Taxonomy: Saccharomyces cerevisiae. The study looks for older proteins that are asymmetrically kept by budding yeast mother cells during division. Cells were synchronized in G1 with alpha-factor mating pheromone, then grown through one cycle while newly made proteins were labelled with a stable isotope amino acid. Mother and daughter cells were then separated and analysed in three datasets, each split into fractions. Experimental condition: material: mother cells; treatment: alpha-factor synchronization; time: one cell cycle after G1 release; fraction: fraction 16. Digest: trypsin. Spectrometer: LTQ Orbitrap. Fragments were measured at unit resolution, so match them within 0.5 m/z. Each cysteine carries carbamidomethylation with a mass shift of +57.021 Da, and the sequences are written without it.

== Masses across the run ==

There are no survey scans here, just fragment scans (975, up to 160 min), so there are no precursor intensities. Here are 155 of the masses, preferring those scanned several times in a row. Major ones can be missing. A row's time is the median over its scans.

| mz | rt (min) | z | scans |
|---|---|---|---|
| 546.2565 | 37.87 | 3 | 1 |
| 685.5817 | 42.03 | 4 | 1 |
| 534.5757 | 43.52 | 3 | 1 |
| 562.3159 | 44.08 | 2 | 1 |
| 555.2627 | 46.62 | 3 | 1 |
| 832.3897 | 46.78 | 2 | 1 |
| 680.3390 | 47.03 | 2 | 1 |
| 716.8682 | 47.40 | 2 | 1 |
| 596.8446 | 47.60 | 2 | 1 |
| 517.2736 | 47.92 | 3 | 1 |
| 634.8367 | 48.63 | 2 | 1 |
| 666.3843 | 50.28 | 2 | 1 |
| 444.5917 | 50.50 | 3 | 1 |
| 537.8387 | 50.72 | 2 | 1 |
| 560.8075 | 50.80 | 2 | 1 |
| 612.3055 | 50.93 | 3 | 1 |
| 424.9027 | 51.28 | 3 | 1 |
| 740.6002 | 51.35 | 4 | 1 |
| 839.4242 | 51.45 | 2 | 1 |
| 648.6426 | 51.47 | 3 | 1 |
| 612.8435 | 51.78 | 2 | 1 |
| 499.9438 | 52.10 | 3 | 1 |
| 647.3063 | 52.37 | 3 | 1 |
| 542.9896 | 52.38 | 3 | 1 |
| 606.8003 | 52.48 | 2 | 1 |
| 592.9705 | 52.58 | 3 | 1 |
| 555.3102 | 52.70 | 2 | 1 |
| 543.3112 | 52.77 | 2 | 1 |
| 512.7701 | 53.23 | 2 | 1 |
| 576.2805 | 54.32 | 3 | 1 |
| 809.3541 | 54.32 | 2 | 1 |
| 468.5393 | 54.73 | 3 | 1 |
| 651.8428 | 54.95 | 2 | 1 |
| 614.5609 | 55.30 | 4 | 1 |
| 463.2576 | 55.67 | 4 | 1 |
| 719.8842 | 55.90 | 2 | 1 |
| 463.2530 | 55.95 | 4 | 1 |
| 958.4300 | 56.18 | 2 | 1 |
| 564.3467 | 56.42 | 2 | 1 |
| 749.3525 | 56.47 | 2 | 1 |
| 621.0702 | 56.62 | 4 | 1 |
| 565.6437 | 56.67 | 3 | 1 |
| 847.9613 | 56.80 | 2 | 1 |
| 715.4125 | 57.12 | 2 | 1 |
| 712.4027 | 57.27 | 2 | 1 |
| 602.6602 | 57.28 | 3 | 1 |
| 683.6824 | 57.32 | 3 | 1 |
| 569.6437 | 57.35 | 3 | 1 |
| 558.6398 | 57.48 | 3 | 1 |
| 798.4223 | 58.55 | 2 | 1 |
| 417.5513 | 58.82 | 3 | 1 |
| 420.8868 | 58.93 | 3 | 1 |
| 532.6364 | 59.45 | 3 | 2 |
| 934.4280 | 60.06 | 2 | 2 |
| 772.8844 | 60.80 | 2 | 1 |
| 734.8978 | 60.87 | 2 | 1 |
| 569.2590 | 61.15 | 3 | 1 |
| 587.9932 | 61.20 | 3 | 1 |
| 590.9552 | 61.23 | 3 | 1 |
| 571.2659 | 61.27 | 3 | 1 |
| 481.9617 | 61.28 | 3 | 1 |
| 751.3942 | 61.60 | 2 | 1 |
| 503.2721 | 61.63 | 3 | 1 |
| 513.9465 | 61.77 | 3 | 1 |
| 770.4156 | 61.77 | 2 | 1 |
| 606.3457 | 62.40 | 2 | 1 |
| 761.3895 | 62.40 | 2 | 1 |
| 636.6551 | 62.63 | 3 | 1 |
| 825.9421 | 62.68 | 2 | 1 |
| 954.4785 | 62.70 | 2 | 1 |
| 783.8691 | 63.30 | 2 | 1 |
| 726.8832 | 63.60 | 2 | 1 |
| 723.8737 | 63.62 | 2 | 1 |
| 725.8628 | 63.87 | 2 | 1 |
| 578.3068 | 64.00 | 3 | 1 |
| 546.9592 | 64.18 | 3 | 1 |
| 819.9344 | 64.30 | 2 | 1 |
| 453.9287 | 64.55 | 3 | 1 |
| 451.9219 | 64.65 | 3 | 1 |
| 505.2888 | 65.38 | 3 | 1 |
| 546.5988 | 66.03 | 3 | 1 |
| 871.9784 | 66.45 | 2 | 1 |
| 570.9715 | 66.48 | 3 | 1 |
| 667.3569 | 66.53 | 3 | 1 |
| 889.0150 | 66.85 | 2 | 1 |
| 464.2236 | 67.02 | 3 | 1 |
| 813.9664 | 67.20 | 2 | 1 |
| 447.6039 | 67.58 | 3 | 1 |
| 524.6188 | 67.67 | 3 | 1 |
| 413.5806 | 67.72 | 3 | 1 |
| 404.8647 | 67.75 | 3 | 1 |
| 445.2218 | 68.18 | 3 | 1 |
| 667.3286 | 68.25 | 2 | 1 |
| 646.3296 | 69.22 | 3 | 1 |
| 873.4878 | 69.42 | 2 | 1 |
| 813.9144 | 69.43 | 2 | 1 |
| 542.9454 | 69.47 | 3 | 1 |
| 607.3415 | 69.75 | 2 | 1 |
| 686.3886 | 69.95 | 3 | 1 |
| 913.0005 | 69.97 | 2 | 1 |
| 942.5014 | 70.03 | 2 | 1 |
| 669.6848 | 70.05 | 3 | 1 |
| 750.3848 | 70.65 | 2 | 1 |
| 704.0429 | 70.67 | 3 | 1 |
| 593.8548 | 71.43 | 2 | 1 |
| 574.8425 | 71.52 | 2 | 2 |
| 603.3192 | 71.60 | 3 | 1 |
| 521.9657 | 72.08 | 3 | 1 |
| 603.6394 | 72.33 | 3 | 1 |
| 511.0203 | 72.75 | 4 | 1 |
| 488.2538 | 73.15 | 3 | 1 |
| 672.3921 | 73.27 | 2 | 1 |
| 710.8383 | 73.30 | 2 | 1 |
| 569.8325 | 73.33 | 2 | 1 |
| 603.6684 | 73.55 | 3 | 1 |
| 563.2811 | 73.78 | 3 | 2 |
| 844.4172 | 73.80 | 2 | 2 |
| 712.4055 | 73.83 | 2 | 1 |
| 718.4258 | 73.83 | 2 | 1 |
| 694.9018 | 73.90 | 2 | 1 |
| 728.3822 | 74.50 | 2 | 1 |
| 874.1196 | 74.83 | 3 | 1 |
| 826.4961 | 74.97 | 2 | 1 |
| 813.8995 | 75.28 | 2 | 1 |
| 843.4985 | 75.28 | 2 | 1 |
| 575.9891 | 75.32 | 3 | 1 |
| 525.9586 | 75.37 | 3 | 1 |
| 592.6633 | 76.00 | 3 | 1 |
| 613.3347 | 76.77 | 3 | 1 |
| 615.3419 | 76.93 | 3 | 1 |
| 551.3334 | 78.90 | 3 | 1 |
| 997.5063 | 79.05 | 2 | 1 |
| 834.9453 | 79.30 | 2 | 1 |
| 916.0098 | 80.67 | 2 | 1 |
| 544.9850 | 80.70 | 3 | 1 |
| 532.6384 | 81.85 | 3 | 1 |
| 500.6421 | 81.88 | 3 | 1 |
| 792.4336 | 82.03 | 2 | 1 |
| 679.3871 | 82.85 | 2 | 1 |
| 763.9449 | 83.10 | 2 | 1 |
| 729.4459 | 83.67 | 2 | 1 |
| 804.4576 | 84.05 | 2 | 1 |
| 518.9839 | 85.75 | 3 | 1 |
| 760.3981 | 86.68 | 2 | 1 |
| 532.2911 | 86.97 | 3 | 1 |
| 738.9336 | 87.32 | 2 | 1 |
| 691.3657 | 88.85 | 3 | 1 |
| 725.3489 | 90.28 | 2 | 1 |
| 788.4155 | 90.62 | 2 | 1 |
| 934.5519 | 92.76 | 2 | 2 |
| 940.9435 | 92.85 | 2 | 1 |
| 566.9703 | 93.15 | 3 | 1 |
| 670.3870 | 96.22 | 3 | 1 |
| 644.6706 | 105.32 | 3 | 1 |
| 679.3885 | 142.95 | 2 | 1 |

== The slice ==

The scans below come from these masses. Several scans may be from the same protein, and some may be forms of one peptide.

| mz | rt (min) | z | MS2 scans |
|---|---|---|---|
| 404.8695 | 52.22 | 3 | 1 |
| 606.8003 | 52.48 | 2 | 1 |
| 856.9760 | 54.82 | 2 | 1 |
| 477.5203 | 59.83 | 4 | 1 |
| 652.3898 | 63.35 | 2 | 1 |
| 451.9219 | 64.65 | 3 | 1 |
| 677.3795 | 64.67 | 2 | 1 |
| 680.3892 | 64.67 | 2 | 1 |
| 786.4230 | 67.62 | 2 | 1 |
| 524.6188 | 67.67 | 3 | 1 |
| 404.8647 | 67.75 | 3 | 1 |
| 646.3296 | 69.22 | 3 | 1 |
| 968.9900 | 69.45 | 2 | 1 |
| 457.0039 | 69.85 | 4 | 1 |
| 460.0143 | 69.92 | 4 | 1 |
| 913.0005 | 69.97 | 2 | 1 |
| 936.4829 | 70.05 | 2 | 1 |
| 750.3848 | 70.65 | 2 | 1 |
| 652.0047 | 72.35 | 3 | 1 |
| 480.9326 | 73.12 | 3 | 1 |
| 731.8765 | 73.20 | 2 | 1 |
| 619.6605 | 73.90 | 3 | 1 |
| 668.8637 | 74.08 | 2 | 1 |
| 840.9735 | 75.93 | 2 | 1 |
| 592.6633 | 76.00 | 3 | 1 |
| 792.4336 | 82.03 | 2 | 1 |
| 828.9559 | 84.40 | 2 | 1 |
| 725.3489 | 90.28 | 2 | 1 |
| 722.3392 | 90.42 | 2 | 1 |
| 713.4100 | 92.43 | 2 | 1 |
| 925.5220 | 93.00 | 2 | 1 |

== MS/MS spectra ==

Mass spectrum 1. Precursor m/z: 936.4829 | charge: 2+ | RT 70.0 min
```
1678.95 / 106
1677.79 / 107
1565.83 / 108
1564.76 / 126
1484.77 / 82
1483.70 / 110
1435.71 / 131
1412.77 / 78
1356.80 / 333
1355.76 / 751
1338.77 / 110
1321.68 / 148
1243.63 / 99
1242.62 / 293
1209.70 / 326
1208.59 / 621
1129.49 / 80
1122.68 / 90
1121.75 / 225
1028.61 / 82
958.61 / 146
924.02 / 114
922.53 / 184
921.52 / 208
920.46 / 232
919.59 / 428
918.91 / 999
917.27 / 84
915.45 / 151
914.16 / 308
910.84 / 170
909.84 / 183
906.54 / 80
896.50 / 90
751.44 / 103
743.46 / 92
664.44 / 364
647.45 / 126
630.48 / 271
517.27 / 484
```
Candidate sequences: {"GHLENISYNTLIGAQNK": "high, 99%"}
Explained peaks: [(1355.76, "b12"), (1208.59, "y11"), (517.27, "y5"), (664.44, "b6"), (1356.80, "b12 13C"), (1209.70, "y11 13C"), (914.16, "b8"), (1242.62, "b11"), (630.48, "y6"), (1121.75, "y10"), (1321.68, "y12"), (958.61, "y9"), (1435.71, "y13"), (1564.76, "y14"), (647.45, "b6-NH3"), (1338.77, "b12-NH3"), (1483.70, "b14"), (1565.83, "y14 13C"), (1677.79, "y15"), (1678.95, "y15 13C"), (751.44, "b7"), (1243.63, "b11 13C"), (743.46, "y7"), (896.50, "b8-H2O"), (1122.68, "y10 13C"), (1484.77, "b14 13C"), (1028.61, "b9"), (1129.49, "b10"), (1412.77, "b13")]

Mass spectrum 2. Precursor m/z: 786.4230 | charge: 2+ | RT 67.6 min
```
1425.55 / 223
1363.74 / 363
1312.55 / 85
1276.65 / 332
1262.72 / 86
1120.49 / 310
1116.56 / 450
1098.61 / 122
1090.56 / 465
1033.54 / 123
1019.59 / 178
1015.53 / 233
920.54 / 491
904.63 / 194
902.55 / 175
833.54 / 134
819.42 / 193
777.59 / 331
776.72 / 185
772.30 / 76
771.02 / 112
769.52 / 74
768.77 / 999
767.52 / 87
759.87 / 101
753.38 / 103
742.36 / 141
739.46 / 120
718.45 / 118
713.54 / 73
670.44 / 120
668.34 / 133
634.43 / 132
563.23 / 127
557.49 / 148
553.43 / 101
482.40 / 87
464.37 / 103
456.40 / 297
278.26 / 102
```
Candidate sequences: {"AHSSVADAYLTPVIK": "high, 99%"}
Explained peaks: [(1090.56, "y10"), (1116.56, "b11"), (1363.74, "y13"), (1276.65, "y12"), (777.59, "precursor-H2O²⁺"), (456.40, "y4"), (1015.53, "b10"), (1425.55, "b14"), (904.63, "y8"), (1019.59, "y9"), (902.55, "b9"), (557.49, "y5"), (833.54, "y7"), (668.34, "b7"), (1098.61, "b11-H2O"), (739.46, "b8"), (670.44, "y6"), (464.37, "b5-H2O"), (278.26, "b3-H2O"), (553.43, "b6"), (482.40, "b5"), (1312.55, "b13"), (713.54, "b14²⁺")]

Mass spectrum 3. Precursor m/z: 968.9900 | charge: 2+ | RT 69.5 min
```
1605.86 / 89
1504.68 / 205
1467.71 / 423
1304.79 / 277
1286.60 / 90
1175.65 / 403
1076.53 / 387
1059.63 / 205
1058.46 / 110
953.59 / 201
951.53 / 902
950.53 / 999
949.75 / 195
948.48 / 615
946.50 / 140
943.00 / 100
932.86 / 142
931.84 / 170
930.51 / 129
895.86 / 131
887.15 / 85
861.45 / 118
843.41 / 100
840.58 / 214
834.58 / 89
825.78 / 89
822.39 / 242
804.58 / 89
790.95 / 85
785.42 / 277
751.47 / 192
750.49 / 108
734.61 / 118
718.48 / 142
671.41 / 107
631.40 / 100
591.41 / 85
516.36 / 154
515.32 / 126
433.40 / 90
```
Candidate sequences: {"VGLSLYEVQYNTHTNAK": "high, 99%"}
Explained peaks: [(948.48, "y8"), (1467.71, "y12"), (1175.65, "y10"), (1076.53, "y9"), (785.42, "y7"), (1304.79, "y11"), (1504.68, "b13"), (930.51, "y8-H2O"), (861.45, "b8"), (734.61, "y12²⁺"), (1058.46, "y9-H2O"), (671.41, "y6"), (843.41, "b8-H2O"), (433.40, "y4"), (1286.60, "y11-H2O"), (1605.86, "b14"), (834.58, "y14²⁺"), (790.95, "y13²⁺")]

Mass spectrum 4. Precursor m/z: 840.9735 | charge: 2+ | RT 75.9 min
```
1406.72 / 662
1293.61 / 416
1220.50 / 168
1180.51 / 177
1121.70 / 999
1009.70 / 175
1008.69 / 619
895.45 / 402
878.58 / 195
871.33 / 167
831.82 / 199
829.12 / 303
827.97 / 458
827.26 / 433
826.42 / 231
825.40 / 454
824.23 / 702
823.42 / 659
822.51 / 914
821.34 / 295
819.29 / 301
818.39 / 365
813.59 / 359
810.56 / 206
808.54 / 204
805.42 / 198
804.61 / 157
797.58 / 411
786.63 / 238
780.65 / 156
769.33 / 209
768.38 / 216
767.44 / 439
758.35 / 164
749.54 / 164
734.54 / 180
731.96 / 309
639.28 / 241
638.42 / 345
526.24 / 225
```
Candidate sequences: {"AFNQVLLQEHLIQK": "high, 99%"}
Explained peaks: [(1121.70, "y9"), (1406.72, "b12"), (1008.69, "y8"), (767.44, "y6"), (1293.61, "b11"), (895.45, "y7"), (638.42, "y5"), (731.96, "y12²⁺"), (786.63, "b7"), (831.82, "precursor-H2O²⁺"), (805.42, "y13²⁺"), (878.58, "y7-NH3"), (1180.51, "b10"), (1009.70, "y8 13C"), (1220.50, "y10"), (749.54, "y6-H2O")]

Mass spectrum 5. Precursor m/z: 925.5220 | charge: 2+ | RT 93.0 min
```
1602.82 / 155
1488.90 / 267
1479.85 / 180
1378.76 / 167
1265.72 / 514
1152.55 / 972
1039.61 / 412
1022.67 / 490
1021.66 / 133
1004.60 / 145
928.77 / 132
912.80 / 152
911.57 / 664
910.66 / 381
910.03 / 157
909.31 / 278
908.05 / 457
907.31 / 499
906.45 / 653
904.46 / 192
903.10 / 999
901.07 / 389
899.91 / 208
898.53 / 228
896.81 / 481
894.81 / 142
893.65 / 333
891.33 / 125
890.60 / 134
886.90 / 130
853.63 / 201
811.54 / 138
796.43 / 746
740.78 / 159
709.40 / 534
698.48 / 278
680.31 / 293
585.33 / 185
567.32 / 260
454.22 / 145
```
Candidate sequences: {"ISAVTLLIQDSPLHNTK": "high, 99%"}
Explained peaks: [(1152.55, "y10"), (796.43, "y7"), (911.57, "y8"), (709.40, "y6"), (1265.72, "y11"), (1039.61, "y9"), (698.48, "b7"), (1488.90, "b14"), (567.32, "b6-H2O"), (585.33, "b6"), (1479.85, "y13"), (1378.76, "y12"), (740.78, "y13²⁺"), (1602.82, "b15"), (454.22, "b5-H2O"), (811.54, "b8")]

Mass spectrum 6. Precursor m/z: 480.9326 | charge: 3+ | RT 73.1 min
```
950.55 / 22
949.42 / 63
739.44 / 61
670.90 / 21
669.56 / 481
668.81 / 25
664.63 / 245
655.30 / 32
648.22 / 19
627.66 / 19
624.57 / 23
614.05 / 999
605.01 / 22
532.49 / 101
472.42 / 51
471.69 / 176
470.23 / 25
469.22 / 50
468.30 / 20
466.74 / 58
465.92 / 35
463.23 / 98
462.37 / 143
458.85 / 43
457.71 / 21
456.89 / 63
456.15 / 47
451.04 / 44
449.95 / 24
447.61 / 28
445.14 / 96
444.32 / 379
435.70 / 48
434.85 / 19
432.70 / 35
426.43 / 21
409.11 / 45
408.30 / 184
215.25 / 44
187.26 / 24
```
Candidate sequences: {"LTYNPLDNHLLK": "high, 99%"}
Explained peaks: [(614.05, "y10²⁺"), (664.63, "y11²⁺"), (532.49, "y9²⁺"), (949.42, "y8"), (739.44, "y6"), (215.25, "b2"), (624.57, "y5"), (950.55, "y8 13C")]

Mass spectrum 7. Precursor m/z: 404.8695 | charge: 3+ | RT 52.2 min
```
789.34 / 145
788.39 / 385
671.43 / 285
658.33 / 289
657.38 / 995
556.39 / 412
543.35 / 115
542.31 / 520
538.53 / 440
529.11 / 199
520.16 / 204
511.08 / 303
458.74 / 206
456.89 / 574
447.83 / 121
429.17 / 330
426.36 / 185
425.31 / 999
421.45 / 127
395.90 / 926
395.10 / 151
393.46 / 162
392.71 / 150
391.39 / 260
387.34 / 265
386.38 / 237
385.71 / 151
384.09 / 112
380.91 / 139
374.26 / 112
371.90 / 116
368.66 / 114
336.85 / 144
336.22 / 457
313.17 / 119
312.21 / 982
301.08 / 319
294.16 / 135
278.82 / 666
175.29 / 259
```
Candidate sequences: {"HYAGIDMLHR": "high, 99%"}
Explained peaks: [(425.31, "y3"), (657.38, "b6"), (312.21, "y2"), (278.82, "y4²⁺"), (456.89, "y8²⁺"), (542.31, "b5"), (336.22, "y5²⁺"), (538.53, "y9²⁺"), (556.39, "y4"), (788.39, "b7"), (429.17, "b4"), (301.08, "b2"), (658.33, "b6 13C"), (671.43, "y5"), (175.29, "y1"), (426.36, "y3 13C"), (385.71, "b7-H2O²⁺"), (392.71, "y6²⁺"), (789.34, "b7 13C"), (294.16, "y2-H2O"), (421.45, "y7²⁺"), (447.83, "y8-H2O²⁺"), (543.35, "b5 13C")]

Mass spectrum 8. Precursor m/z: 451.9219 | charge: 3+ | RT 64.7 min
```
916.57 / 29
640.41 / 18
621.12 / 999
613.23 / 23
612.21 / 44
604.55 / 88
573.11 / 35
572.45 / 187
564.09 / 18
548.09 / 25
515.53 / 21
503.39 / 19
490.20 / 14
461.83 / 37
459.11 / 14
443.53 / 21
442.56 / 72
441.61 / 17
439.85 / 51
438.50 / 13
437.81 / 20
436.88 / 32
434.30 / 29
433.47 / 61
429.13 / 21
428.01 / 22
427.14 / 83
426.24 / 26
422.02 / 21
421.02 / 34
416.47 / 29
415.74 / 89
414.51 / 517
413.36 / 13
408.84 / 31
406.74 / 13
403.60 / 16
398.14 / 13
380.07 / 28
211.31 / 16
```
Candidate sequences: {"IPNIYLHQIDK": "high, 99%"}
Explained peaks: [(621.12, "y10²⁺"), (414.51, "y10³⁺"), (572.45, "y9²⁺"), (604.55, "b10²⁺"), (916.57, "y7"), (426.24, "b7²⁺"), (515.53, "y8²⁺"), (640.41, "y5")]

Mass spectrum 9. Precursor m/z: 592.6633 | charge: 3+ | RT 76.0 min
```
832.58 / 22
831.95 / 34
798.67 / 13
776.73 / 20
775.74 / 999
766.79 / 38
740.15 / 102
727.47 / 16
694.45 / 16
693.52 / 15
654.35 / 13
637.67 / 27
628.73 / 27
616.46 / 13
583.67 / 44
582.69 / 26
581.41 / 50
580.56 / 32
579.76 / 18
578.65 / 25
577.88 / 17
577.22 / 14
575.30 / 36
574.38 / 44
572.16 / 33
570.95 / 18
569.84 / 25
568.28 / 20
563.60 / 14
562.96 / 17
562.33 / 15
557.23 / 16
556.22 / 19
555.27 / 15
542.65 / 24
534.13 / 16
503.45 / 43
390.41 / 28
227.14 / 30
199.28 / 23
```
Candidate sequences: {"LLAGNSHPGLAELISQR": "high, 99%"}
Explained peaks: [(775.74, "y15²⁺"), (740.15, "y14²⁺"), (503.45, "y4"), (831.95, "y16²⁺"), (227.14, "b2"), (390.41, "y3"), (637.67, "b13²⁺"), (542.65, "y10²⁺"), (199.28, "a2")]

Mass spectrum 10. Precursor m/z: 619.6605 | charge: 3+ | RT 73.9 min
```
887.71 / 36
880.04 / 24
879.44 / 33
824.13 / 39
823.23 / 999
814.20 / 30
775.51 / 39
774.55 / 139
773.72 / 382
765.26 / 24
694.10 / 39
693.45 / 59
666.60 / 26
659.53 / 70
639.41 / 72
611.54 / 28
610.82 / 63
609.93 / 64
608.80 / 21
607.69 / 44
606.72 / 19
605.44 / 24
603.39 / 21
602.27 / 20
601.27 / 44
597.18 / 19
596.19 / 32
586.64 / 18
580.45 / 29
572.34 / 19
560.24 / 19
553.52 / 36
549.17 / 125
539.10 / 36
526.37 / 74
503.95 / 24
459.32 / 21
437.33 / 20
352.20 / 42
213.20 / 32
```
Candidate sequences: {"VLVCGDHPNLILYTSR": "high, 99%"}
Explained peaks: [(823.23, "y14²⁺"), (773.72, "y13²⁺"), (549.17, "y14³⁺"), (526.37, "y4"), (639.41, "y5"), (609.93, "b11²⁺"), (693.45, "y12²⁺"), (539.10, "y9²⁺"), (553.52, "b10²⁺"), (879.44, "y15²⁺"), (213.20, "b2"), (666.60, "b12²⁺")]

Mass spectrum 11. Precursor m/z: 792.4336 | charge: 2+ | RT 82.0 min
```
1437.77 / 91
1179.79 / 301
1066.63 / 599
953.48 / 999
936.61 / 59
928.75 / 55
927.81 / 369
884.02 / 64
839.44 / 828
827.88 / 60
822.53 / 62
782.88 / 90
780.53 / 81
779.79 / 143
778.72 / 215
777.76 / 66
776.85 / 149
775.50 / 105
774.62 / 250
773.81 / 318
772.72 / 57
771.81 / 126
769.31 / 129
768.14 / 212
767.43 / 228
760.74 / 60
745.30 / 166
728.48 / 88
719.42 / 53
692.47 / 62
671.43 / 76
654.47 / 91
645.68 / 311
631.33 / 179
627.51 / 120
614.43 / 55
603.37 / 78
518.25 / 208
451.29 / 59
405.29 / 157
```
Candidate sequences: {"LYQIINPDLMHVK": "high, 99%"}
Explained peaks: [(953.48, "y8"), (839.44, "y7"), (1066.63, "y9"), (1179.79, "y10"), (518.25, "b4"), (631.33, "b5"), (745.30, "b6"), (405.29, "b3"), (627.51, "y5"), (654.47, "y11²⁺"), (1437.77, "b12"), (728.48, "b6-NH3"), (603.37, "a5"), (822.53, "y7-NH3"), (936.61, "y8-NH3"), (614.43, "b5-NH3"), (719.42, "b12²⁺")]

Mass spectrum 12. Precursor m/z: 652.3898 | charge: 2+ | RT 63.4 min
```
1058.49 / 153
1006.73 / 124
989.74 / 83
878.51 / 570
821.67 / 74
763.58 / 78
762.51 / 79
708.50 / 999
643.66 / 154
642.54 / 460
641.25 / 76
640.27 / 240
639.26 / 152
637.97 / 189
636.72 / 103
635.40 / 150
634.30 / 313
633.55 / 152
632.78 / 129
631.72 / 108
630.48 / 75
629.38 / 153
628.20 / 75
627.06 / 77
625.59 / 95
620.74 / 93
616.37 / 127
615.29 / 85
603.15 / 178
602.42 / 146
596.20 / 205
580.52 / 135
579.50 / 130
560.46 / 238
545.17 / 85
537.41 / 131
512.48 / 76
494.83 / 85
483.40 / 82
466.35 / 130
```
Candidate sequences: {"IALQGIPVHEVK": "high, 99%"}
Explained peaks: [(708.50, "y6"), (878.51, "y8"), (560.46, "y10²⁺"), (596.20, "b6 or y11²⁺"), (1058.49, "b10"), (579.50, "b11²⁺ or b6-NH3"), (466.35, "b5-NH3"), (1006.73, "y9"), (483.40, "b5"), (512.48, "y4"), (821.67, "y7")]

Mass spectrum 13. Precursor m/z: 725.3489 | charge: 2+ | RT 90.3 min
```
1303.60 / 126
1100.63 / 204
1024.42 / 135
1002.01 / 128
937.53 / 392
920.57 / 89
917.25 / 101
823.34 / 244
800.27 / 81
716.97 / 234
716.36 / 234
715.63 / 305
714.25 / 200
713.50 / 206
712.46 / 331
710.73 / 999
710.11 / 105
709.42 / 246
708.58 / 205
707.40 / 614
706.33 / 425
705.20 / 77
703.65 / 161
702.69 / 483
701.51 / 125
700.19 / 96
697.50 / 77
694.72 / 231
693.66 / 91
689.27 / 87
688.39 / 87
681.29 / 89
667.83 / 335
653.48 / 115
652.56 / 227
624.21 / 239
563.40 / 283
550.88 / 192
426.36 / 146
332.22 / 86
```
Candidate sequences: {"DSFYNIFHCLK[Label:13C(6)]": "high, 99%"}
Explained peaks: [(710.73, "y5"), (937.53, "y7"), (667.83, "y10²⁺"), (563.40, "y4"), (823.34, "y6"), (716.36, "precursor-H2O²⁺"), (1100.63, "y8"), (550.88, "y8²⁺"), (426.36, "y3"), (1024.42, "b8"), (920.57, "y7-NH3"), (332.22, "b3-H2O")]

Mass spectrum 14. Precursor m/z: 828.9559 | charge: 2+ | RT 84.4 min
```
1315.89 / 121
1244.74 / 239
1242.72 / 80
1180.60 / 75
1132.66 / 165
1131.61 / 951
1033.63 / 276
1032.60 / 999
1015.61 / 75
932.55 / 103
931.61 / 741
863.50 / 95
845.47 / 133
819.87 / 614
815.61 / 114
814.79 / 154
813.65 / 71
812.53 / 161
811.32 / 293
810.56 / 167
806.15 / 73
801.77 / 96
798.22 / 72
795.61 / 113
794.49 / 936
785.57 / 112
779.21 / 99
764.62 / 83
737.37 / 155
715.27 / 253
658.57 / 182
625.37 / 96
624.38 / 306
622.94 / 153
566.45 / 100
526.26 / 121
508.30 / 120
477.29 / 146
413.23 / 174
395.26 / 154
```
Candidate sequences: {"EVIAIVTHGIFSGSAR": "high, 99%"}
Explained peaks: [(1032.60, "y10"), (1131.61, "y11"), (794.49, "y8"), (931.61, "y9"), (819.87, "precursor-H2O²⁺"), (624.38, "y6"), (715.27, "y14²⁺"), (1244.74, "y12"), (658.57, "y13²⁺"), (413.23, "b4"), (1132.66, "y11 13C"), (737.37, "y7"), (395.26, "b4-H2O"), (622.94, "y12²⁺"), (477.29, "y5"), (845.47, "b8-H2O"), (1315.89, "y13"), (526.26, "b5"), (795.61, "y8 13C"), (932.55, "y9 13C"), (566.45, "y11²⁺"), (863.50, "b8"), (764.62, "y15²⁺"), (1180.60, "b11")]

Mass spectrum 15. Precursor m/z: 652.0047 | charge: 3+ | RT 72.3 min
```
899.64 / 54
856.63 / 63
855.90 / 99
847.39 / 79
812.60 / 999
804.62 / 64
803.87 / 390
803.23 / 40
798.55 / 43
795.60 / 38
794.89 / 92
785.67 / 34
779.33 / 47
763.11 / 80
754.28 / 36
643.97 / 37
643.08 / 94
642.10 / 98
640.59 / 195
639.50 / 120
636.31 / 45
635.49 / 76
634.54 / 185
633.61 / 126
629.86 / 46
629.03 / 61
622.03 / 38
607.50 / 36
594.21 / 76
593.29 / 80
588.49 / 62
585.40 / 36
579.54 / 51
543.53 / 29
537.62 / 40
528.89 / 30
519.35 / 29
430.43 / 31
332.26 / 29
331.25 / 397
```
Candidate sequences: {"ASHPLSSVFENNQLVSPK": "high, 99%"}
Explained peaks: [(812.60, "b15²⁺"), (331.25, "y3"), (803.87, "b15-H2O²⁺ or b15-NH3²⁺"), (633.61, "b12-H2O²⁺"), (855.90, "b16²⁺"), (642.10, "b12²⁺"), (593.29, "b6"), (763.11, "b14²⁺"), (588.49, "y10²⁺"), (899.64, "y8"), (779.33, "b8"), (585.40, "b11²⁺"), (785.67, "y7"), (430.43, "y4"), (543.53, "y5")]

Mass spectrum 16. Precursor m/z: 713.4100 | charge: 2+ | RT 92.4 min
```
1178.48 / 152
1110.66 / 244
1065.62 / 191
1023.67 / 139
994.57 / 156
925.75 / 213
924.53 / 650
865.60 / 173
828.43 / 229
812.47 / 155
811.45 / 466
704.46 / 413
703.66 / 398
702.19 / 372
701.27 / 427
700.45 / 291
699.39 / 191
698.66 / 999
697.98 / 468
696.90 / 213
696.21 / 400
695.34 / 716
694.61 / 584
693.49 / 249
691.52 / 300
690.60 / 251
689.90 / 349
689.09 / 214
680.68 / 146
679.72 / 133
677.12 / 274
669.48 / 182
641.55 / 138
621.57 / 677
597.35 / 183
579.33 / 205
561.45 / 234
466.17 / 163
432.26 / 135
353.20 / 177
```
Candidate sequences: {"AIMSVLLHEALTK": "high, 99%"}
Explained peaks: [(698.66, "y6"), (621.57, "y11²⁺"), (924.53, "y8"), (811.45, "y7"), (704.46, "precursor-H2O²⁺"), (700.45, "a7"), (1110.66, "y10"), (561.45, "y5"), (1065.62, "b10"), (597.35, "b6-H2O"), (865.60, "b8"), (994.57, "b9"), (812.47, "y7 13C"), (1178.48, "b11"), (1023.67, "y9"), (432.26, "y4")]

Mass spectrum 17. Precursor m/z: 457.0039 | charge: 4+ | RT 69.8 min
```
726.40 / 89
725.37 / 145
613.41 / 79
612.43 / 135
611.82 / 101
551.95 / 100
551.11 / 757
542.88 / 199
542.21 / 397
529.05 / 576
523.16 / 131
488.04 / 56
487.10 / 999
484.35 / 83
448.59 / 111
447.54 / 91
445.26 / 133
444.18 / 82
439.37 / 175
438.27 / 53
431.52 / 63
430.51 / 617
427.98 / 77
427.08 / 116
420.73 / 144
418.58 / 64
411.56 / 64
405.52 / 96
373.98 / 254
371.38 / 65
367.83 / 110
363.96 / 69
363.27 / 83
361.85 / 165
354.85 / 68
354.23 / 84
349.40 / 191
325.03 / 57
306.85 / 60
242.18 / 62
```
Candidate sequences: {"LKPASDIQILYDHGVR": "fairly high, 90%"}
Explained peaks: [(487.10, "y8²⁺"), (551.11, "y9²⁺ or b15³⁺"), (430.51, "y7²⁺"), (529.05, "y14³⁺"), (373.98, "y6²⁺"), (725.37, "b7"), (612.43, "b6"), (367.83, "y9³⁺"), (405.52, "y10³⁺"), (726.40, "b7 13C"), (363.27, "b7²⁺"), (242.18, "b2"), (306.85, "b6²⁺"), (325.03, "y8³⁺")]

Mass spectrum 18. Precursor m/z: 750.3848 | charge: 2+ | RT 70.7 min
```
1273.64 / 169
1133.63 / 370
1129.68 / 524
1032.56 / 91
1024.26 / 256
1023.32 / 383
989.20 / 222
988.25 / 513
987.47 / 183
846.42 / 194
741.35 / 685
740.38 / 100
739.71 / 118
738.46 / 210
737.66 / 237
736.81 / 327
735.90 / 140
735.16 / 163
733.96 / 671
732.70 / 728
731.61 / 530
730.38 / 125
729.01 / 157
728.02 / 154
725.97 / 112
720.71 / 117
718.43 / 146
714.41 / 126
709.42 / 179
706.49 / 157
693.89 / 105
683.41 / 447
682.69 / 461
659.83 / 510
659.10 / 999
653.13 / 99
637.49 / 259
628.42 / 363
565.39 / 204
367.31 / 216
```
Candidate sequences: {"LLGSPWHNIDGYK": "high, 99%"}
Explained peaks: [(741.35, "precursor-H2O²⁺"), (1129.68, "y9"), (1133.63, "b10"), (637.49, "y11²⁺"), (367.31, "y3"), (565.39, "y9²⁺"), (846.42, "y7"), (709.42, "y6"), (1273.64, "y11"), (693.89, "y12²⁺"), (1032.56, "y8")]

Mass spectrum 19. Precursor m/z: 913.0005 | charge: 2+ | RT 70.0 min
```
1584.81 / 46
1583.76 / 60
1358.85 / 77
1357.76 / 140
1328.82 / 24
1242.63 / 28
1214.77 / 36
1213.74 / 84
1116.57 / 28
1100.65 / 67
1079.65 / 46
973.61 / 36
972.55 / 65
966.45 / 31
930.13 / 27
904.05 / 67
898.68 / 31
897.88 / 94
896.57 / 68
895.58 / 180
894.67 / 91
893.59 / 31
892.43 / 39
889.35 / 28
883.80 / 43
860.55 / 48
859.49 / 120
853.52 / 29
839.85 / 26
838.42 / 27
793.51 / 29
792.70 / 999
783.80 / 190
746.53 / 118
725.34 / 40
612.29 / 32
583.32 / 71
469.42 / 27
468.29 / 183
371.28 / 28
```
Candidate sequences: {"LKPASDIQILYDHGVR": "high, 99%"}
Explained peaks: [(792.70, "y14²⁺"), (468.29, "y4"), (1357.76, "b12"), (859.49, "y7"), (746.53, "y6"), (1213.74, "y10"), (1358.85, "b12 13C"), (583.32, "y5"), (904.05, "precursor-H2O²⁺"), (1100.65, "y9"), (972.55, "y8"), (1583.76, "y14"), (860.55, "y7 13C"), (1079.65, "b10"), (1584.81, "y14 13C"), (725.34, "b7"), (973.61, "y8 13C"), (612.29, "b6"), (966.45, "b9"), (853.52, "b8"), (1242.63, "b11"), (1328.82, "y11")]

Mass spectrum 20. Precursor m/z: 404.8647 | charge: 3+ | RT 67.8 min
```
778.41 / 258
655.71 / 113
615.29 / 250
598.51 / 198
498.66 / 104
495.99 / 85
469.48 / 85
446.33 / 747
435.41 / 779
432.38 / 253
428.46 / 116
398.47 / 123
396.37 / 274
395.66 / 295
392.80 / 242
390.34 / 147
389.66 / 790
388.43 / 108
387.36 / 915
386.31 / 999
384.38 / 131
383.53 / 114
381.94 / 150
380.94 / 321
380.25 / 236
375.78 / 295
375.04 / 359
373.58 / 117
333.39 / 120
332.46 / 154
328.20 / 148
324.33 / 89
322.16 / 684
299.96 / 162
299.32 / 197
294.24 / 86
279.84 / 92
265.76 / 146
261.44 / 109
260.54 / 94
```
Candidate sequences: {"GHESFGYIFR": "high, 98%"}
Explained peaks: [(386.31, "y9³⁺"), (389.66, "b7²⁺"), (435.41, "y3"), (446.33, "b8²⁺"), (322.16, "y2"), (380.94, "b7-H2O²⁺"), (778.41, "b7"), (615.29, "b6"), (598.51, "y4"), (328.20, "y5²⁺"), (279.84, "b5²⁺"), (324.33, "b3")]

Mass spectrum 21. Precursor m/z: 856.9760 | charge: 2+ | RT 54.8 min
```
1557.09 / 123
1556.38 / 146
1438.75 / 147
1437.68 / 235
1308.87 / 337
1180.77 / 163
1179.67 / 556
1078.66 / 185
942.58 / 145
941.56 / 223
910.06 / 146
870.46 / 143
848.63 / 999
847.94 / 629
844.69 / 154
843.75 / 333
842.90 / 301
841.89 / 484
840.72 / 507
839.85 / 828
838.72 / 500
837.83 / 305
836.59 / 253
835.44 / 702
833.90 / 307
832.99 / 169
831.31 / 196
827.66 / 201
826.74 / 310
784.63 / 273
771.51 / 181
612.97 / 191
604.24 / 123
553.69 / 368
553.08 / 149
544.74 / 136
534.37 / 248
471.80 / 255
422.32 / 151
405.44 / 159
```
Candidate sequences: {"R[Label:13C(6)]LEETHAVYLVASGR[Label:13C(6)]": "high, 99%"}
Explained peaks: [(847.94, "precursor-H2O²⁺"), (1179.67, "y11"), (1308.87, "y12"), (534.37, "b4"), (1437.68, "y13"), (941.56, "y9"), (1078.66, "y10"), (771.51, "y7"), (1180.77, "y11 13C"), (405.44, "b3"), (422.32, "b7²⁺"), (1438.75, "y13 13C"), (942.58, "b8"), (870.46, "y8")]

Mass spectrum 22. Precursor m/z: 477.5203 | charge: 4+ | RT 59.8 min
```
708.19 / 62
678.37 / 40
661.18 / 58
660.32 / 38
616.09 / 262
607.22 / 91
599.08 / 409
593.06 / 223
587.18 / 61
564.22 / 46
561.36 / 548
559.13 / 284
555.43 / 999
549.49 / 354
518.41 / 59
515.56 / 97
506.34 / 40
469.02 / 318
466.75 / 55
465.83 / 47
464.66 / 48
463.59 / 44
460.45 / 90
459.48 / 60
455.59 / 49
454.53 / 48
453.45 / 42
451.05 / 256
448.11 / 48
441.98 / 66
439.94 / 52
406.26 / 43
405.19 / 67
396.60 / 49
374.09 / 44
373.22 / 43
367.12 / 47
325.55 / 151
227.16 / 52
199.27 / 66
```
Candidate sequences: {"LLEHALNSETLNVKPTK": "high, 99%"}
Explained peaks: [(561.36, "y15³⁺"), (599.08, "y16³⁺"), (559.13, "y10²⁺"), (616.09, "y11²⁺"), (451.05, "y8²⁺"), (515.56, "y9²⁺"), (607.22, "y11-H2O²⁺ or y11-NH3²⁺"), (199.27, "a2"), (227.16, "b2"), (439.94, "b8²⁺"), (564.22, "b5")]

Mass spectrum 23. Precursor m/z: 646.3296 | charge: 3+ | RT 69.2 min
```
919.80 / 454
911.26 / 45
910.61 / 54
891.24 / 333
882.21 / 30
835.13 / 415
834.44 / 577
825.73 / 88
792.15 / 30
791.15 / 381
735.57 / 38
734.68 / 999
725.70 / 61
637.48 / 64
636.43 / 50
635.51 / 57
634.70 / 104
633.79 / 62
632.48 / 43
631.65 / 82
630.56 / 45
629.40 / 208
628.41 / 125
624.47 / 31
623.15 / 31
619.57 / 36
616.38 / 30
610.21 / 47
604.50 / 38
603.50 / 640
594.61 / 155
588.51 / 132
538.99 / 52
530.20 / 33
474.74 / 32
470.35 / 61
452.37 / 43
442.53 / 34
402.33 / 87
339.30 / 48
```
The same neutral mass as scan 3, in a different charge state and at about the same time. The peaks in common include scan 3's y12²⁺, y13²⁺ and y14²⁺.
Candidate sequences: {"VGLSLYEVQYNTHTNAK": "high, 99%"}
Explained peaks: [(734.68, "y12²⁺"), (834.44, "y14²⁺"), (919.80, "y16²⁺"), (791.15, "y13²⁺"), (891.24, "y15²⁺"), (594.61, "y15³⁺"), (588.51, "y10²⁺"), (825.73, "y14-H2O²⁺ or y14-NH3²⁺"), (633.79, "b11²⁺"), (470.35, "b5"), (538.99, "y9²⁺"), (452.37, "b5-H2O"), (474.74, "y8²⁺")]

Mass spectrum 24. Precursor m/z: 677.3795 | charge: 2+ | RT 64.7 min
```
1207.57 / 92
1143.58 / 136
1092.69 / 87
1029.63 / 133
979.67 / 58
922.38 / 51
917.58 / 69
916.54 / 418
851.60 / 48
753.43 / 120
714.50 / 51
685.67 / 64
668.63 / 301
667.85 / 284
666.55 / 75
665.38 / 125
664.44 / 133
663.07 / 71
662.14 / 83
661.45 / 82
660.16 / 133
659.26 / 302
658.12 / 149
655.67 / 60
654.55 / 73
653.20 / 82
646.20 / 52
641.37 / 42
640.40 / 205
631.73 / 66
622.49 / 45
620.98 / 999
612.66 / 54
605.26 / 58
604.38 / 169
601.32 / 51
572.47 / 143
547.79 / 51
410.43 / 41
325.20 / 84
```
The same neutral mass as scan 8, in a different charge state and at about the same time. Shared peaks include that scan's b10²⁺, y5, y7, y9²⁺ and y10²⁺.
Candidate sequences: {"IPNIYLHQIDK": "high, 99%"}
Explained peaks: [(620.98, "y10²⁺"), (916.54, "y7"), (668.63, "precursor-H2O²⁺"), (640.40, "y5"), (604.38, "b10²⁺"), (572.47, "y9²⁺"), (1143.58, "y9"), (1029.63, "y8"), (753.43, "y6"), (1207.57, "b10"), (1092.69, "b9"), (325.20, "b3"), (917.58, "y7 13C"), (979.67, "b8"), (714.50, "b6"), (601.32, "b5"), (851.60, "b7"), (622.49, "y5-H2O"), (641.37, "y5 13C"), (410.43, "a4")]

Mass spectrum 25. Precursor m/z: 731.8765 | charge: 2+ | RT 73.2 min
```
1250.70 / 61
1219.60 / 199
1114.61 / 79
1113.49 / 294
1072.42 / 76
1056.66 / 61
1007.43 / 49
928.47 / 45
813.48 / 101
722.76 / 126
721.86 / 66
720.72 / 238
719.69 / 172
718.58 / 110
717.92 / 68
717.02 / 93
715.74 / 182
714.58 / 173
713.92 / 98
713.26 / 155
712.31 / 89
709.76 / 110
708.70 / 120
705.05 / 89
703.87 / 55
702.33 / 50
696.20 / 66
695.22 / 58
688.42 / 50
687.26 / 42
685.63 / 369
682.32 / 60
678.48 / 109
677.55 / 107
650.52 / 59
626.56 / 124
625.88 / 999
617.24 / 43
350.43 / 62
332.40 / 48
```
Candidate sequences: {"VIHGQDFQFFPK": "high, 99%"}
Explained peaks: [(625.88, "y10²⁺"), (1113.49, "y9"), (1219.60, "b10"), (722.76, "precursor-H2O²⁺"), (813.48, "y6"), (1114.61, "y9 13C"), (1072.42, "b9"), (350.43, "b3"), (1056.66, "y8"), (1250.70, "y10"), (682.32, "y11²⁺"), (928.47, "y7")]

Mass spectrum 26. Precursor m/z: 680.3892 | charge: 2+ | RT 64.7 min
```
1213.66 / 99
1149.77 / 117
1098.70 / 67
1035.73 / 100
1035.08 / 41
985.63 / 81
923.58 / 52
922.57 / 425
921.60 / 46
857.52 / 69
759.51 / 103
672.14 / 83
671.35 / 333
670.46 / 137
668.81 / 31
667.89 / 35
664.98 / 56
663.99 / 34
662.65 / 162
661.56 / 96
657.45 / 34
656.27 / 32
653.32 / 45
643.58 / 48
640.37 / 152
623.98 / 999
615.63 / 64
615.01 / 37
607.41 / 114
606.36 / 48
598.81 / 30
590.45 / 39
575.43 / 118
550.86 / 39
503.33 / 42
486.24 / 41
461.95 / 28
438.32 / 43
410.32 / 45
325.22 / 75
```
Against scan 24, the neutral mass is about 6.02 Da heavier. Recurring here: scan 24's b3. Shifted by that mass, divided by the ion's charge: that scan's y6 to 759.51, y7 to 922.57, y8 to 1035.73, y9 to 1149.77, y9²⁺ to 575.43.
Candidate sequences: {"IPNIYLHQIDK[Label:13C(6)]": "high, 99%"}
Explained peaks: [(623.98, "y10²⁺"), (922.57, "y7"), (671.35, "precursor-H2O²⁺"), (575.43, "y9²⁺"), (1149.77, "y9"), (759.51, "y6"), (1035.73, "y8"), (325.22, "b3"), (923.58, "y7 13C"), (410.32, "a4"), (438.32, "b4"), (461.95, "y7²⁺")]

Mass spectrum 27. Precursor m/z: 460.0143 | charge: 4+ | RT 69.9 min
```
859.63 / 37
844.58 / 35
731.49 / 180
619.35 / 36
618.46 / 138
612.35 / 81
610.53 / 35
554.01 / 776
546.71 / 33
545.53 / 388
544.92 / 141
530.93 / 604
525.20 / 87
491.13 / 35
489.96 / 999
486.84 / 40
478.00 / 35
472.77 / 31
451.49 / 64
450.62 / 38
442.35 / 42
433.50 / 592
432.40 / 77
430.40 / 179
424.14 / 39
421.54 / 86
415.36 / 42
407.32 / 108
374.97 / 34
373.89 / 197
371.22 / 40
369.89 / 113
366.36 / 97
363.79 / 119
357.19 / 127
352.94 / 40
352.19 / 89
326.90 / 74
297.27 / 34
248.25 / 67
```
Candidate sequences: {"LK[Label:13C(6)]PASDIQILYDHGVR[Label:13C(6)]": "fairly high, 85%"}
Explained peaks: [(489.96, "y8²⁺"), (554.01, "y9²⁺"), (530.93, "y14³⁺"), (433.50, "y7²⁺"), (731.49, "b7"), (430.40, "b8²⁺"), (544.92, "y9-H2O²⁺"), (618.46, "b6"), (369.89, "y9³⁺"), (407.32, "y10³⁺"), (366.36, "b7²⁺"), (421.54, "b8-H2O²⁺"), (248.25, "b2"), (486.84, "b9²⁺"), (859.63, "b8"), (619.35, "b6 13C"), (610.53, "y10²⁺")]

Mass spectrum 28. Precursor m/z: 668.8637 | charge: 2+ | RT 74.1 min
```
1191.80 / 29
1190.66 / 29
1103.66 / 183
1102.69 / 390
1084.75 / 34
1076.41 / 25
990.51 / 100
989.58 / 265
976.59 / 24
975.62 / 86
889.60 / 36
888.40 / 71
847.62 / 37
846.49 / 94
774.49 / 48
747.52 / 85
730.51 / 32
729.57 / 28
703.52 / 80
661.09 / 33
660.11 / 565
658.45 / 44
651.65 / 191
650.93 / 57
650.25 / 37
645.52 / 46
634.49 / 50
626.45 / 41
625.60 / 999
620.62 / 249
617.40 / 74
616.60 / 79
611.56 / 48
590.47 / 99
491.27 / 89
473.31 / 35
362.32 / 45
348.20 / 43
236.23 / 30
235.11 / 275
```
Candidate sequences: {"PHLTNAIVETNK": "high, 99%"}
Explained peaks: [(660.11, "precursor-H2O²⁺"), (1102.69, "y10"), (235.11, "b2"), (989.58, "y9"), (620.62, "y11²⁺"), (1103.66, "y10 13C"), (990.51, "y9 13C"), (590.47, "y5"), (846.49, "b8"), (491.27, "y4"), (975.62, "b9"), (747.52, "b7"), (703.52, "y6"), (888.40, "y8"), (634.49, "b6"), (774.49, "y7"), (362.32, "y3"), (348.20, "b3"), (847.62, "b8 13C"), (473.31, "y4-H2O"), (1084.75, "y10-H2O"), (730.51, "b7-NH3"), (1190.66, "b11"), (729.57, "b7-H2O"), (976.59, "b9 13C")]

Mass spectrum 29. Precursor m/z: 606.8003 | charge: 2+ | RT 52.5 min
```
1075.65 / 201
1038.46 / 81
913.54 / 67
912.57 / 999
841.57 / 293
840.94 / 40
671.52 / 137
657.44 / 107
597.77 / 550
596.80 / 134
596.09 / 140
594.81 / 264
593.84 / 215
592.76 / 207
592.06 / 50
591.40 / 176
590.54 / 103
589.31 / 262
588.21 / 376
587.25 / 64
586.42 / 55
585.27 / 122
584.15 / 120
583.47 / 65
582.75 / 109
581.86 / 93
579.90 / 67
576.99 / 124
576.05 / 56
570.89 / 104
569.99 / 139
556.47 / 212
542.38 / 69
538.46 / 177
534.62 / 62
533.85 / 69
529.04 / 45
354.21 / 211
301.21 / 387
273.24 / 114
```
Same neutral mass as scan 7, at another charge and at about the same time. The peaks in common include scan 7's b2, b5, b6, y4 and y5.
Candidate sequences: {"HYAGIDMLHR": "high, 99%"}
Explained peaks: [(912.57, "y8"), (597.77, "precursor-H2O²⁺"), (301.21, "b2"), (841.57, "y7"), (556.47, "y4"), (354.21, "b3-H2O"), (1075.65, "y9"), (538.46, "y4-H2O or y9²⁺"), (671.52, "y5"), (273.24, "a2"), (657.44, "b6"), (1038.46, "b9"), (542.38, "b5"), (913.54, "y8 13C")]

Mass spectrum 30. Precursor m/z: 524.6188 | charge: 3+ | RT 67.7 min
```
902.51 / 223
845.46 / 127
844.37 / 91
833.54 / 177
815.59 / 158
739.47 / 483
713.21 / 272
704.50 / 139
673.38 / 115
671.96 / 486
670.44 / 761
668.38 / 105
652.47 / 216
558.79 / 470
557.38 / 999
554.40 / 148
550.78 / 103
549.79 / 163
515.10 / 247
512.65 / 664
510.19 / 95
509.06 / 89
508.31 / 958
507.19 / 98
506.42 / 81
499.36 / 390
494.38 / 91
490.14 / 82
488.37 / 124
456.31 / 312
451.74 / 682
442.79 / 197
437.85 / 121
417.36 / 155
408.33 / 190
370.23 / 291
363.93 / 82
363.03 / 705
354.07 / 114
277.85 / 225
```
Same neutral mass as scan 2, at another charge and at about the same time. The peaks in common include that scan's b7, b8, b9, y4, y5, y6 and y7.
Candidate sequences: {"AHSSVADAYLTPVIK": "high, 99%"}
Explained peaks: [(557.38, "y5"), (508.31, "b10²⁺"), (670.44, "y6"), (451.74, "b9²⁺"), (739.47, "b8"), (558.79, "b11²⁺"), (499.36, "b10-H2O²⁺"), (456.31, "y4"), (370.23, "b8²⁺"), (902.51, "b9"), (652.47, "y6-H2O"), (442.79, "b9-H2O²⁺"), (833.54, "y7"), (549.79, "b11-H2O²⁺"), (417.36, "y7²⁺"), (704.50, "b14-H2O²⁺"), (668.38, "b7"), (510.19, "y9²⁺")]

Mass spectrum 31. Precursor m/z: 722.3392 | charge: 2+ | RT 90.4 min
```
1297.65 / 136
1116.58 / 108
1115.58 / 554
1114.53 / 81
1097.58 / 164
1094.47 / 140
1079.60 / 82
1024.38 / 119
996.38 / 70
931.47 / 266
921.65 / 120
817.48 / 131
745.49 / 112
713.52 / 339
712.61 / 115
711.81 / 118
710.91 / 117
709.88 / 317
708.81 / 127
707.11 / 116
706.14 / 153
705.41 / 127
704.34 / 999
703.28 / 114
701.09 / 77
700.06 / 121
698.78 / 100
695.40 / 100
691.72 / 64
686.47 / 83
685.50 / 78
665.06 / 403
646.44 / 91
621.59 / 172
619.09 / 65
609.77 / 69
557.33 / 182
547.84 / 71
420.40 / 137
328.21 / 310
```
Against scan 13, this peptide measures about 6.02 Da lighter. Recurring here: scan 13's b8. Shifted by that mass: that scan's y3 to 420.40, y4 to 557.33, y5 to 704.34, y6 to 817.48, y7 to 931.47.
Candidate sequences: {"DSFYNIFHCLK": "high, 99%"}
Explained peaks: [(704.34, "y5"), (665.06, "y10²⁺"), (713.52, "precursor-H2O²⁺"), (931.47, "y7"), (557.33, "y4"), (621.59, "y9²⁺"), (1094.47, "y8"), (420.40, "y3"), (1297.65, "b10"), (817.48, "y6"), (705.41, "y5 13C"), (1024.38, "b8"), (547.84, "y8²⁺"), (996.38, "a8")]

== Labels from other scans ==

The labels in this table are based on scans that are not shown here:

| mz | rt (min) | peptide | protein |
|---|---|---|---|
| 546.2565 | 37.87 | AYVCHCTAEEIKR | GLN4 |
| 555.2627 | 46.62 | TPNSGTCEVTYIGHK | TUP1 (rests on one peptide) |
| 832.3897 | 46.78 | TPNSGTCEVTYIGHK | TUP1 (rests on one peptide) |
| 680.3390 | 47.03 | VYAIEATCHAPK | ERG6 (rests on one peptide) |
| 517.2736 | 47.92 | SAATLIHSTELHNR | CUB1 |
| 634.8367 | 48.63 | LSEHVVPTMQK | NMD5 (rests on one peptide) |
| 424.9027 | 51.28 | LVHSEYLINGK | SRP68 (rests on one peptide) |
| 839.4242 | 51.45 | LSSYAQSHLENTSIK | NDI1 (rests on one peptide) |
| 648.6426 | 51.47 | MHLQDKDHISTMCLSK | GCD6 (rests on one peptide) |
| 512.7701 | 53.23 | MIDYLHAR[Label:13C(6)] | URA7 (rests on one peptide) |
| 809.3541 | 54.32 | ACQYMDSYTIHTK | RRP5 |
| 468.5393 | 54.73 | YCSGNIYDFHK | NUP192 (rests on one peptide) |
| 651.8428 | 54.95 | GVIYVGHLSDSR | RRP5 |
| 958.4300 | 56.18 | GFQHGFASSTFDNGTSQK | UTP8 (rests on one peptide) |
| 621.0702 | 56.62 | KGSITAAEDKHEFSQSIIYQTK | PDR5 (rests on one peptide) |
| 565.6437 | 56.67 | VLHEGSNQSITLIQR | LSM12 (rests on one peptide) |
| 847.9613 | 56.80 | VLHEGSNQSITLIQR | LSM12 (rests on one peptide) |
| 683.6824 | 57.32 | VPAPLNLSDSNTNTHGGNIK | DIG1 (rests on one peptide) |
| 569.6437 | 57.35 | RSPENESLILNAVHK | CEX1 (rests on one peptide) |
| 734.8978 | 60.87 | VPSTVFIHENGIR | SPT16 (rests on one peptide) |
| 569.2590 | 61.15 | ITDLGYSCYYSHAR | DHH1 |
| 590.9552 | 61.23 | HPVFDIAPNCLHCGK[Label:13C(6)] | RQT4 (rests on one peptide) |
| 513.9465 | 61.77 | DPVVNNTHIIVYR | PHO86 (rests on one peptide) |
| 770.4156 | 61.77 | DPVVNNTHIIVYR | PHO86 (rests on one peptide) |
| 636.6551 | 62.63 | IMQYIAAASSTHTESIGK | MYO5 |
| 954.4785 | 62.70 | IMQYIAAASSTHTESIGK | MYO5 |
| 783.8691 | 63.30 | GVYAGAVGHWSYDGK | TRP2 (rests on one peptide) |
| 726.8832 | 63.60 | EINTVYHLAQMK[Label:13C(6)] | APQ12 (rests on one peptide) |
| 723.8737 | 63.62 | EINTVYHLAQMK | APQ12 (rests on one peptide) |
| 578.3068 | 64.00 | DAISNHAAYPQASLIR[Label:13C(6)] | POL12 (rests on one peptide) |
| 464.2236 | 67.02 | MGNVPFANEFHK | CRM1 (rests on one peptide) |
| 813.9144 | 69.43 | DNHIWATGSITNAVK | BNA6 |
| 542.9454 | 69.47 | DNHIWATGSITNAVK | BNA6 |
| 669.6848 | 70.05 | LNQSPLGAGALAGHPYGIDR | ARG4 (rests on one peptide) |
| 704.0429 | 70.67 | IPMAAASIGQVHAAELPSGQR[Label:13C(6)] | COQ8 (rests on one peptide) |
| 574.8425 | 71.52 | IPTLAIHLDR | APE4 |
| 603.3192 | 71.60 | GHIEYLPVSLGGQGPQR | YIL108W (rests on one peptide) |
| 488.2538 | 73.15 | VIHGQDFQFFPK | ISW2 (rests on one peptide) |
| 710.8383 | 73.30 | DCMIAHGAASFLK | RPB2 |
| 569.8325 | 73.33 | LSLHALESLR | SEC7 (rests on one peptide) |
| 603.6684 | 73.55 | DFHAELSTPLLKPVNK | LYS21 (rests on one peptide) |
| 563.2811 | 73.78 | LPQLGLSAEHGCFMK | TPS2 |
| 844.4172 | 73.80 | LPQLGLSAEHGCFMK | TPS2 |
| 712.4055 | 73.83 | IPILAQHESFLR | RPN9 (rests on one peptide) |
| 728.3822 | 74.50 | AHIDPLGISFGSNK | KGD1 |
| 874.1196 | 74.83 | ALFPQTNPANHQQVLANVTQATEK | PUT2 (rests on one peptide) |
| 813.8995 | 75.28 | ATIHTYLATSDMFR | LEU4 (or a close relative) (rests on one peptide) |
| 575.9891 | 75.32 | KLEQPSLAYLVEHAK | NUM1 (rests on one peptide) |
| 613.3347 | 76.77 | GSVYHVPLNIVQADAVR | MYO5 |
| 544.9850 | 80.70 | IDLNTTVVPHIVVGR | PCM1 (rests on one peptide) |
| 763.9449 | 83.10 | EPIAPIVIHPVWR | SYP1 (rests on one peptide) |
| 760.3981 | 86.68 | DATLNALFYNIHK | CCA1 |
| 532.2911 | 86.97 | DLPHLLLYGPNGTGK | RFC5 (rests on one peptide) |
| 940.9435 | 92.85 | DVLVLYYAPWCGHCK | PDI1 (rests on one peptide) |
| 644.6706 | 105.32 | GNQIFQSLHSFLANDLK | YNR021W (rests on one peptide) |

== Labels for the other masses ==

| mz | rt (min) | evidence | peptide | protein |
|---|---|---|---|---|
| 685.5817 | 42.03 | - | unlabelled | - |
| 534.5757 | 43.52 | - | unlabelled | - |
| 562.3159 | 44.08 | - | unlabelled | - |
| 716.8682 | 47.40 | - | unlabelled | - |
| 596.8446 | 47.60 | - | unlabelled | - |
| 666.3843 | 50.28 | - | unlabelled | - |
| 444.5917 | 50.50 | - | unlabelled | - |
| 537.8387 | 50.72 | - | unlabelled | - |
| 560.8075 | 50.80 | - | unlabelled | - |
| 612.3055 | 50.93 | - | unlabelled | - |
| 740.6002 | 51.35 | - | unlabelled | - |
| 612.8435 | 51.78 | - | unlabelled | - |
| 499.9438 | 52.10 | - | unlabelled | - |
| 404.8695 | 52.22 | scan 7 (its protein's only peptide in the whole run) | HYAGIDMLHR | ZPS1 (rests on one peptide) |
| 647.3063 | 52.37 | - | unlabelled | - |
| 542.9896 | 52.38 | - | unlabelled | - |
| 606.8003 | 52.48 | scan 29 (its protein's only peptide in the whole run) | HYAGIDMLHR | ZPS1 (rests on one peptide) |
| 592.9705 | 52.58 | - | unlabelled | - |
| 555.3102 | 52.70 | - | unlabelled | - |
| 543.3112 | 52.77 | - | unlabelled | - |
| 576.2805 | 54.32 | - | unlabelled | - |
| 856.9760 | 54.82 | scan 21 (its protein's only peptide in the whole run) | R[Label:13C(6)]LEETHAVYLVASGR[Label:13C(6)] | AAT2 (rests on one peptide) |
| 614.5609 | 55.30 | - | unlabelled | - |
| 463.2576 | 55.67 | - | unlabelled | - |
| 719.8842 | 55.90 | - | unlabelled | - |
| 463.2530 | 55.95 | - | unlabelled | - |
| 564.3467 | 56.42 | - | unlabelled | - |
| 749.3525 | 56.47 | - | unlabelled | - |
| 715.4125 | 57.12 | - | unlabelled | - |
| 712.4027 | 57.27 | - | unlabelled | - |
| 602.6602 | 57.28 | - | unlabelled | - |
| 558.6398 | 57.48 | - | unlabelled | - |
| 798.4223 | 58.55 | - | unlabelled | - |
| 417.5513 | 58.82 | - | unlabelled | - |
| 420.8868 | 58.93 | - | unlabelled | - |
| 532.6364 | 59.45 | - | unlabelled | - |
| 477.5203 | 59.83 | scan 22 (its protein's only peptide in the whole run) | LLEHALNSETLNVKPTK | ARP8 (rests on one peptide) |
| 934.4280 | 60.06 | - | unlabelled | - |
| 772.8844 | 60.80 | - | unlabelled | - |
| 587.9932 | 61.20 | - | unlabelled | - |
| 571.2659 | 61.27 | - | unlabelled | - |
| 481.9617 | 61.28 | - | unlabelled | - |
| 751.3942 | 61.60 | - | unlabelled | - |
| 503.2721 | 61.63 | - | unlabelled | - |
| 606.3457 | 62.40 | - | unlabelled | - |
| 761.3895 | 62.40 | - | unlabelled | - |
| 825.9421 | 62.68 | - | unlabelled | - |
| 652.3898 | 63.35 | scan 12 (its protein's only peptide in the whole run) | IALQGIPVHEVK | VID28 (rests on one peptide) |
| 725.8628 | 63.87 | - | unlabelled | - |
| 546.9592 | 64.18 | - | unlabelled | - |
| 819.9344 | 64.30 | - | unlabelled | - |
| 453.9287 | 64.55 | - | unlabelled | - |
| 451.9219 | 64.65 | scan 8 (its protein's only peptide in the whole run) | IPNIYLHQIDK | EPS1 (rests on one peptide) |
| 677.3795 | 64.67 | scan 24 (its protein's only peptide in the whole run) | IPNIYLHQIDK | EPS1 (rests on one peptide) |
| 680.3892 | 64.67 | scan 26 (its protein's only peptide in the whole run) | IPNIYLHQIDK[Label:13C(6)] | EPS1 (rests on one peptide) |
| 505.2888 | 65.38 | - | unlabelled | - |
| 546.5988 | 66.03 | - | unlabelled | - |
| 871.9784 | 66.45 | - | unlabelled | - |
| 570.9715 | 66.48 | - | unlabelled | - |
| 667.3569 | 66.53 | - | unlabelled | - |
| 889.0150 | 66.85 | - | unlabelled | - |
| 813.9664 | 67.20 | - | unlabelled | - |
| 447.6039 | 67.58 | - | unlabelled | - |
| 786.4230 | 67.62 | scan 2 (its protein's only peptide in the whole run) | AHSSVADAYLTPVIK | OXP1 (rests on one peptide) |
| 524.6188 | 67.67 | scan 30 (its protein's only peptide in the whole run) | AHSSVADAYLTPVIK | OXP1 (rests on one peptide) |
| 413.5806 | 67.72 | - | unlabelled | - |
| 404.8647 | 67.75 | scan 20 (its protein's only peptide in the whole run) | GHESFGYIFR | MET22 (rests on one peptide) |
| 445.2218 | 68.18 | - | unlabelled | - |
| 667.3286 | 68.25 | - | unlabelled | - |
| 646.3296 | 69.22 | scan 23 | VGLSLYEVQYNTHTNAK | RTG2 |
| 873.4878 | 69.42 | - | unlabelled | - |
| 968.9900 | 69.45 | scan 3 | VGLSLYEVQYNTHTNAK | RTG2 |
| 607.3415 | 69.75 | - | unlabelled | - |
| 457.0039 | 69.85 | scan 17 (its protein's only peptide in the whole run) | LKPASDIQILYDHGVR | YBL036C (rests on one peptide) |
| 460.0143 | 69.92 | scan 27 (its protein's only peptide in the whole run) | LK[Label:13C(6)]PASDIQILYDHGVR[Label:13C(6)] | YBL036C (rests on one peptide) |
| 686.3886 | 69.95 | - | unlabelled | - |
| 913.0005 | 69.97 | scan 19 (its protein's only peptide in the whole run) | LKPASDIQILYDHGVR | YBL036C (rests on one peptide) |
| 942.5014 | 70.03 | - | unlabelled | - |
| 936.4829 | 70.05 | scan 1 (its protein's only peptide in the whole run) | GHLENISYNTLIGAQNK | ACO2 (rests on one peptide) |
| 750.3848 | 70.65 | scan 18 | LLGSPWHNIDGYK | ERG27 |
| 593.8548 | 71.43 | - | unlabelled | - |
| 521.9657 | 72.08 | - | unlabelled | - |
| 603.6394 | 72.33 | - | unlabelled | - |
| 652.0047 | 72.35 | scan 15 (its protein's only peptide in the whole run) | ASHPLSSVFENNQLVSPK | GEA1 (rests on one peptide) |
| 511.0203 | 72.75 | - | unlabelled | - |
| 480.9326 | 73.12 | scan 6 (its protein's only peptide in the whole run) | LTYNPLDNHLLK | EMP46 (rests on one peptide) |
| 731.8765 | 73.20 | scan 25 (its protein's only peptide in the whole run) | VIHGQDFQFFPK | ISW2 (rests on one peptide) |
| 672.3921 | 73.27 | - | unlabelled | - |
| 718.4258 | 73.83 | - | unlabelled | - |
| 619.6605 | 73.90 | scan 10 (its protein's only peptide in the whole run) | VLVCGDHPNLILYTSR | PAM1 (rests on one peptide) |
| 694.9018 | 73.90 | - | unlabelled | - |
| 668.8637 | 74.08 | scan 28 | PHLTNAIVETNK | YEF3 |
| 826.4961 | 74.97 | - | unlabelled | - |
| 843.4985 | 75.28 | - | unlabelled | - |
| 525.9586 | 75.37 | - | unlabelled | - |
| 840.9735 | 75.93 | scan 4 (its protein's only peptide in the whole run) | AFNQVLLQEHLIQK | POL2 (rests on one peptide) |
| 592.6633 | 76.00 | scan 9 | LLAGNSHPGLAELISQR | PRS2 |
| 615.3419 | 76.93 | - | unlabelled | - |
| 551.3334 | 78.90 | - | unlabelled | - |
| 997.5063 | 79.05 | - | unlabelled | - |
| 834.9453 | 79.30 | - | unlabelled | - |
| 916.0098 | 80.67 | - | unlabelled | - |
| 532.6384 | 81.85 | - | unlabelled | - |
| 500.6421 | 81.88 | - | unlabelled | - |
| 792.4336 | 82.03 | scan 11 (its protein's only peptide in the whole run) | LYQIINPDLMHVK | NOC4 (rests on one peptide) |
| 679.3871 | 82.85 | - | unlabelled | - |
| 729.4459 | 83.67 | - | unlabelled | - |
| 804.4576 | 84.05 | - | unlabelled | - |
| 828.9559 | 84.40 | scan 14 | EVIAIVTHGIFSGSAR | PRS2 (or a close relative) |
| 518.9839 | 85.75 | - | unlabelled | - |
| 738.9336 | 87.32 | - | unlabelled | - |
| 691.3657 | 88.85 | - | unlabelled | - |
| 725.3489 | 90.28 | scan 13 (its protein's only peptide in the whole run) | DSFYNIFHCLK[Label:13C(6)] | DPH6 (rests on one peptide) |
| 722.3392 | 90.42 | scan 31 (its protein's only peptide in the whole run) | DSFYNIFHCLK | DPH6 (rests on one peptide) |
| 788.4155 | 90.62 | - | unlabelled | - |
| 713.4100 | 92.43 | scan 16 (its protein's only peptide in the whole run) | AIMSVLLHEALTK | UTP20 (rests on one peptide) |
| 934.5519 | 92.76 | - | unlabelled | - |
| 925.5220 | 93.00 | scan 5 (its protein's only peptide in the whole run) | ISAVTLLIQDSPLHNTK | MAK21 (rests on one peptide) |
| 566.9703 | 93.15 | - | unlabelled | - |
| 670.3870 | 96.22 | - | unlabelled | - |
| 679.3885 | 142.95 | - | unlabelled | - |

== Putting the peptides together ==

- Scans 9 and 14: 2 peptides of Ribose-phosphate pyrophosphokinase 2 (PRS2, P38620). These scans cover residues 8-24 and 246-261 of its 318 residues. 1 of the peptides could also come from a close relative.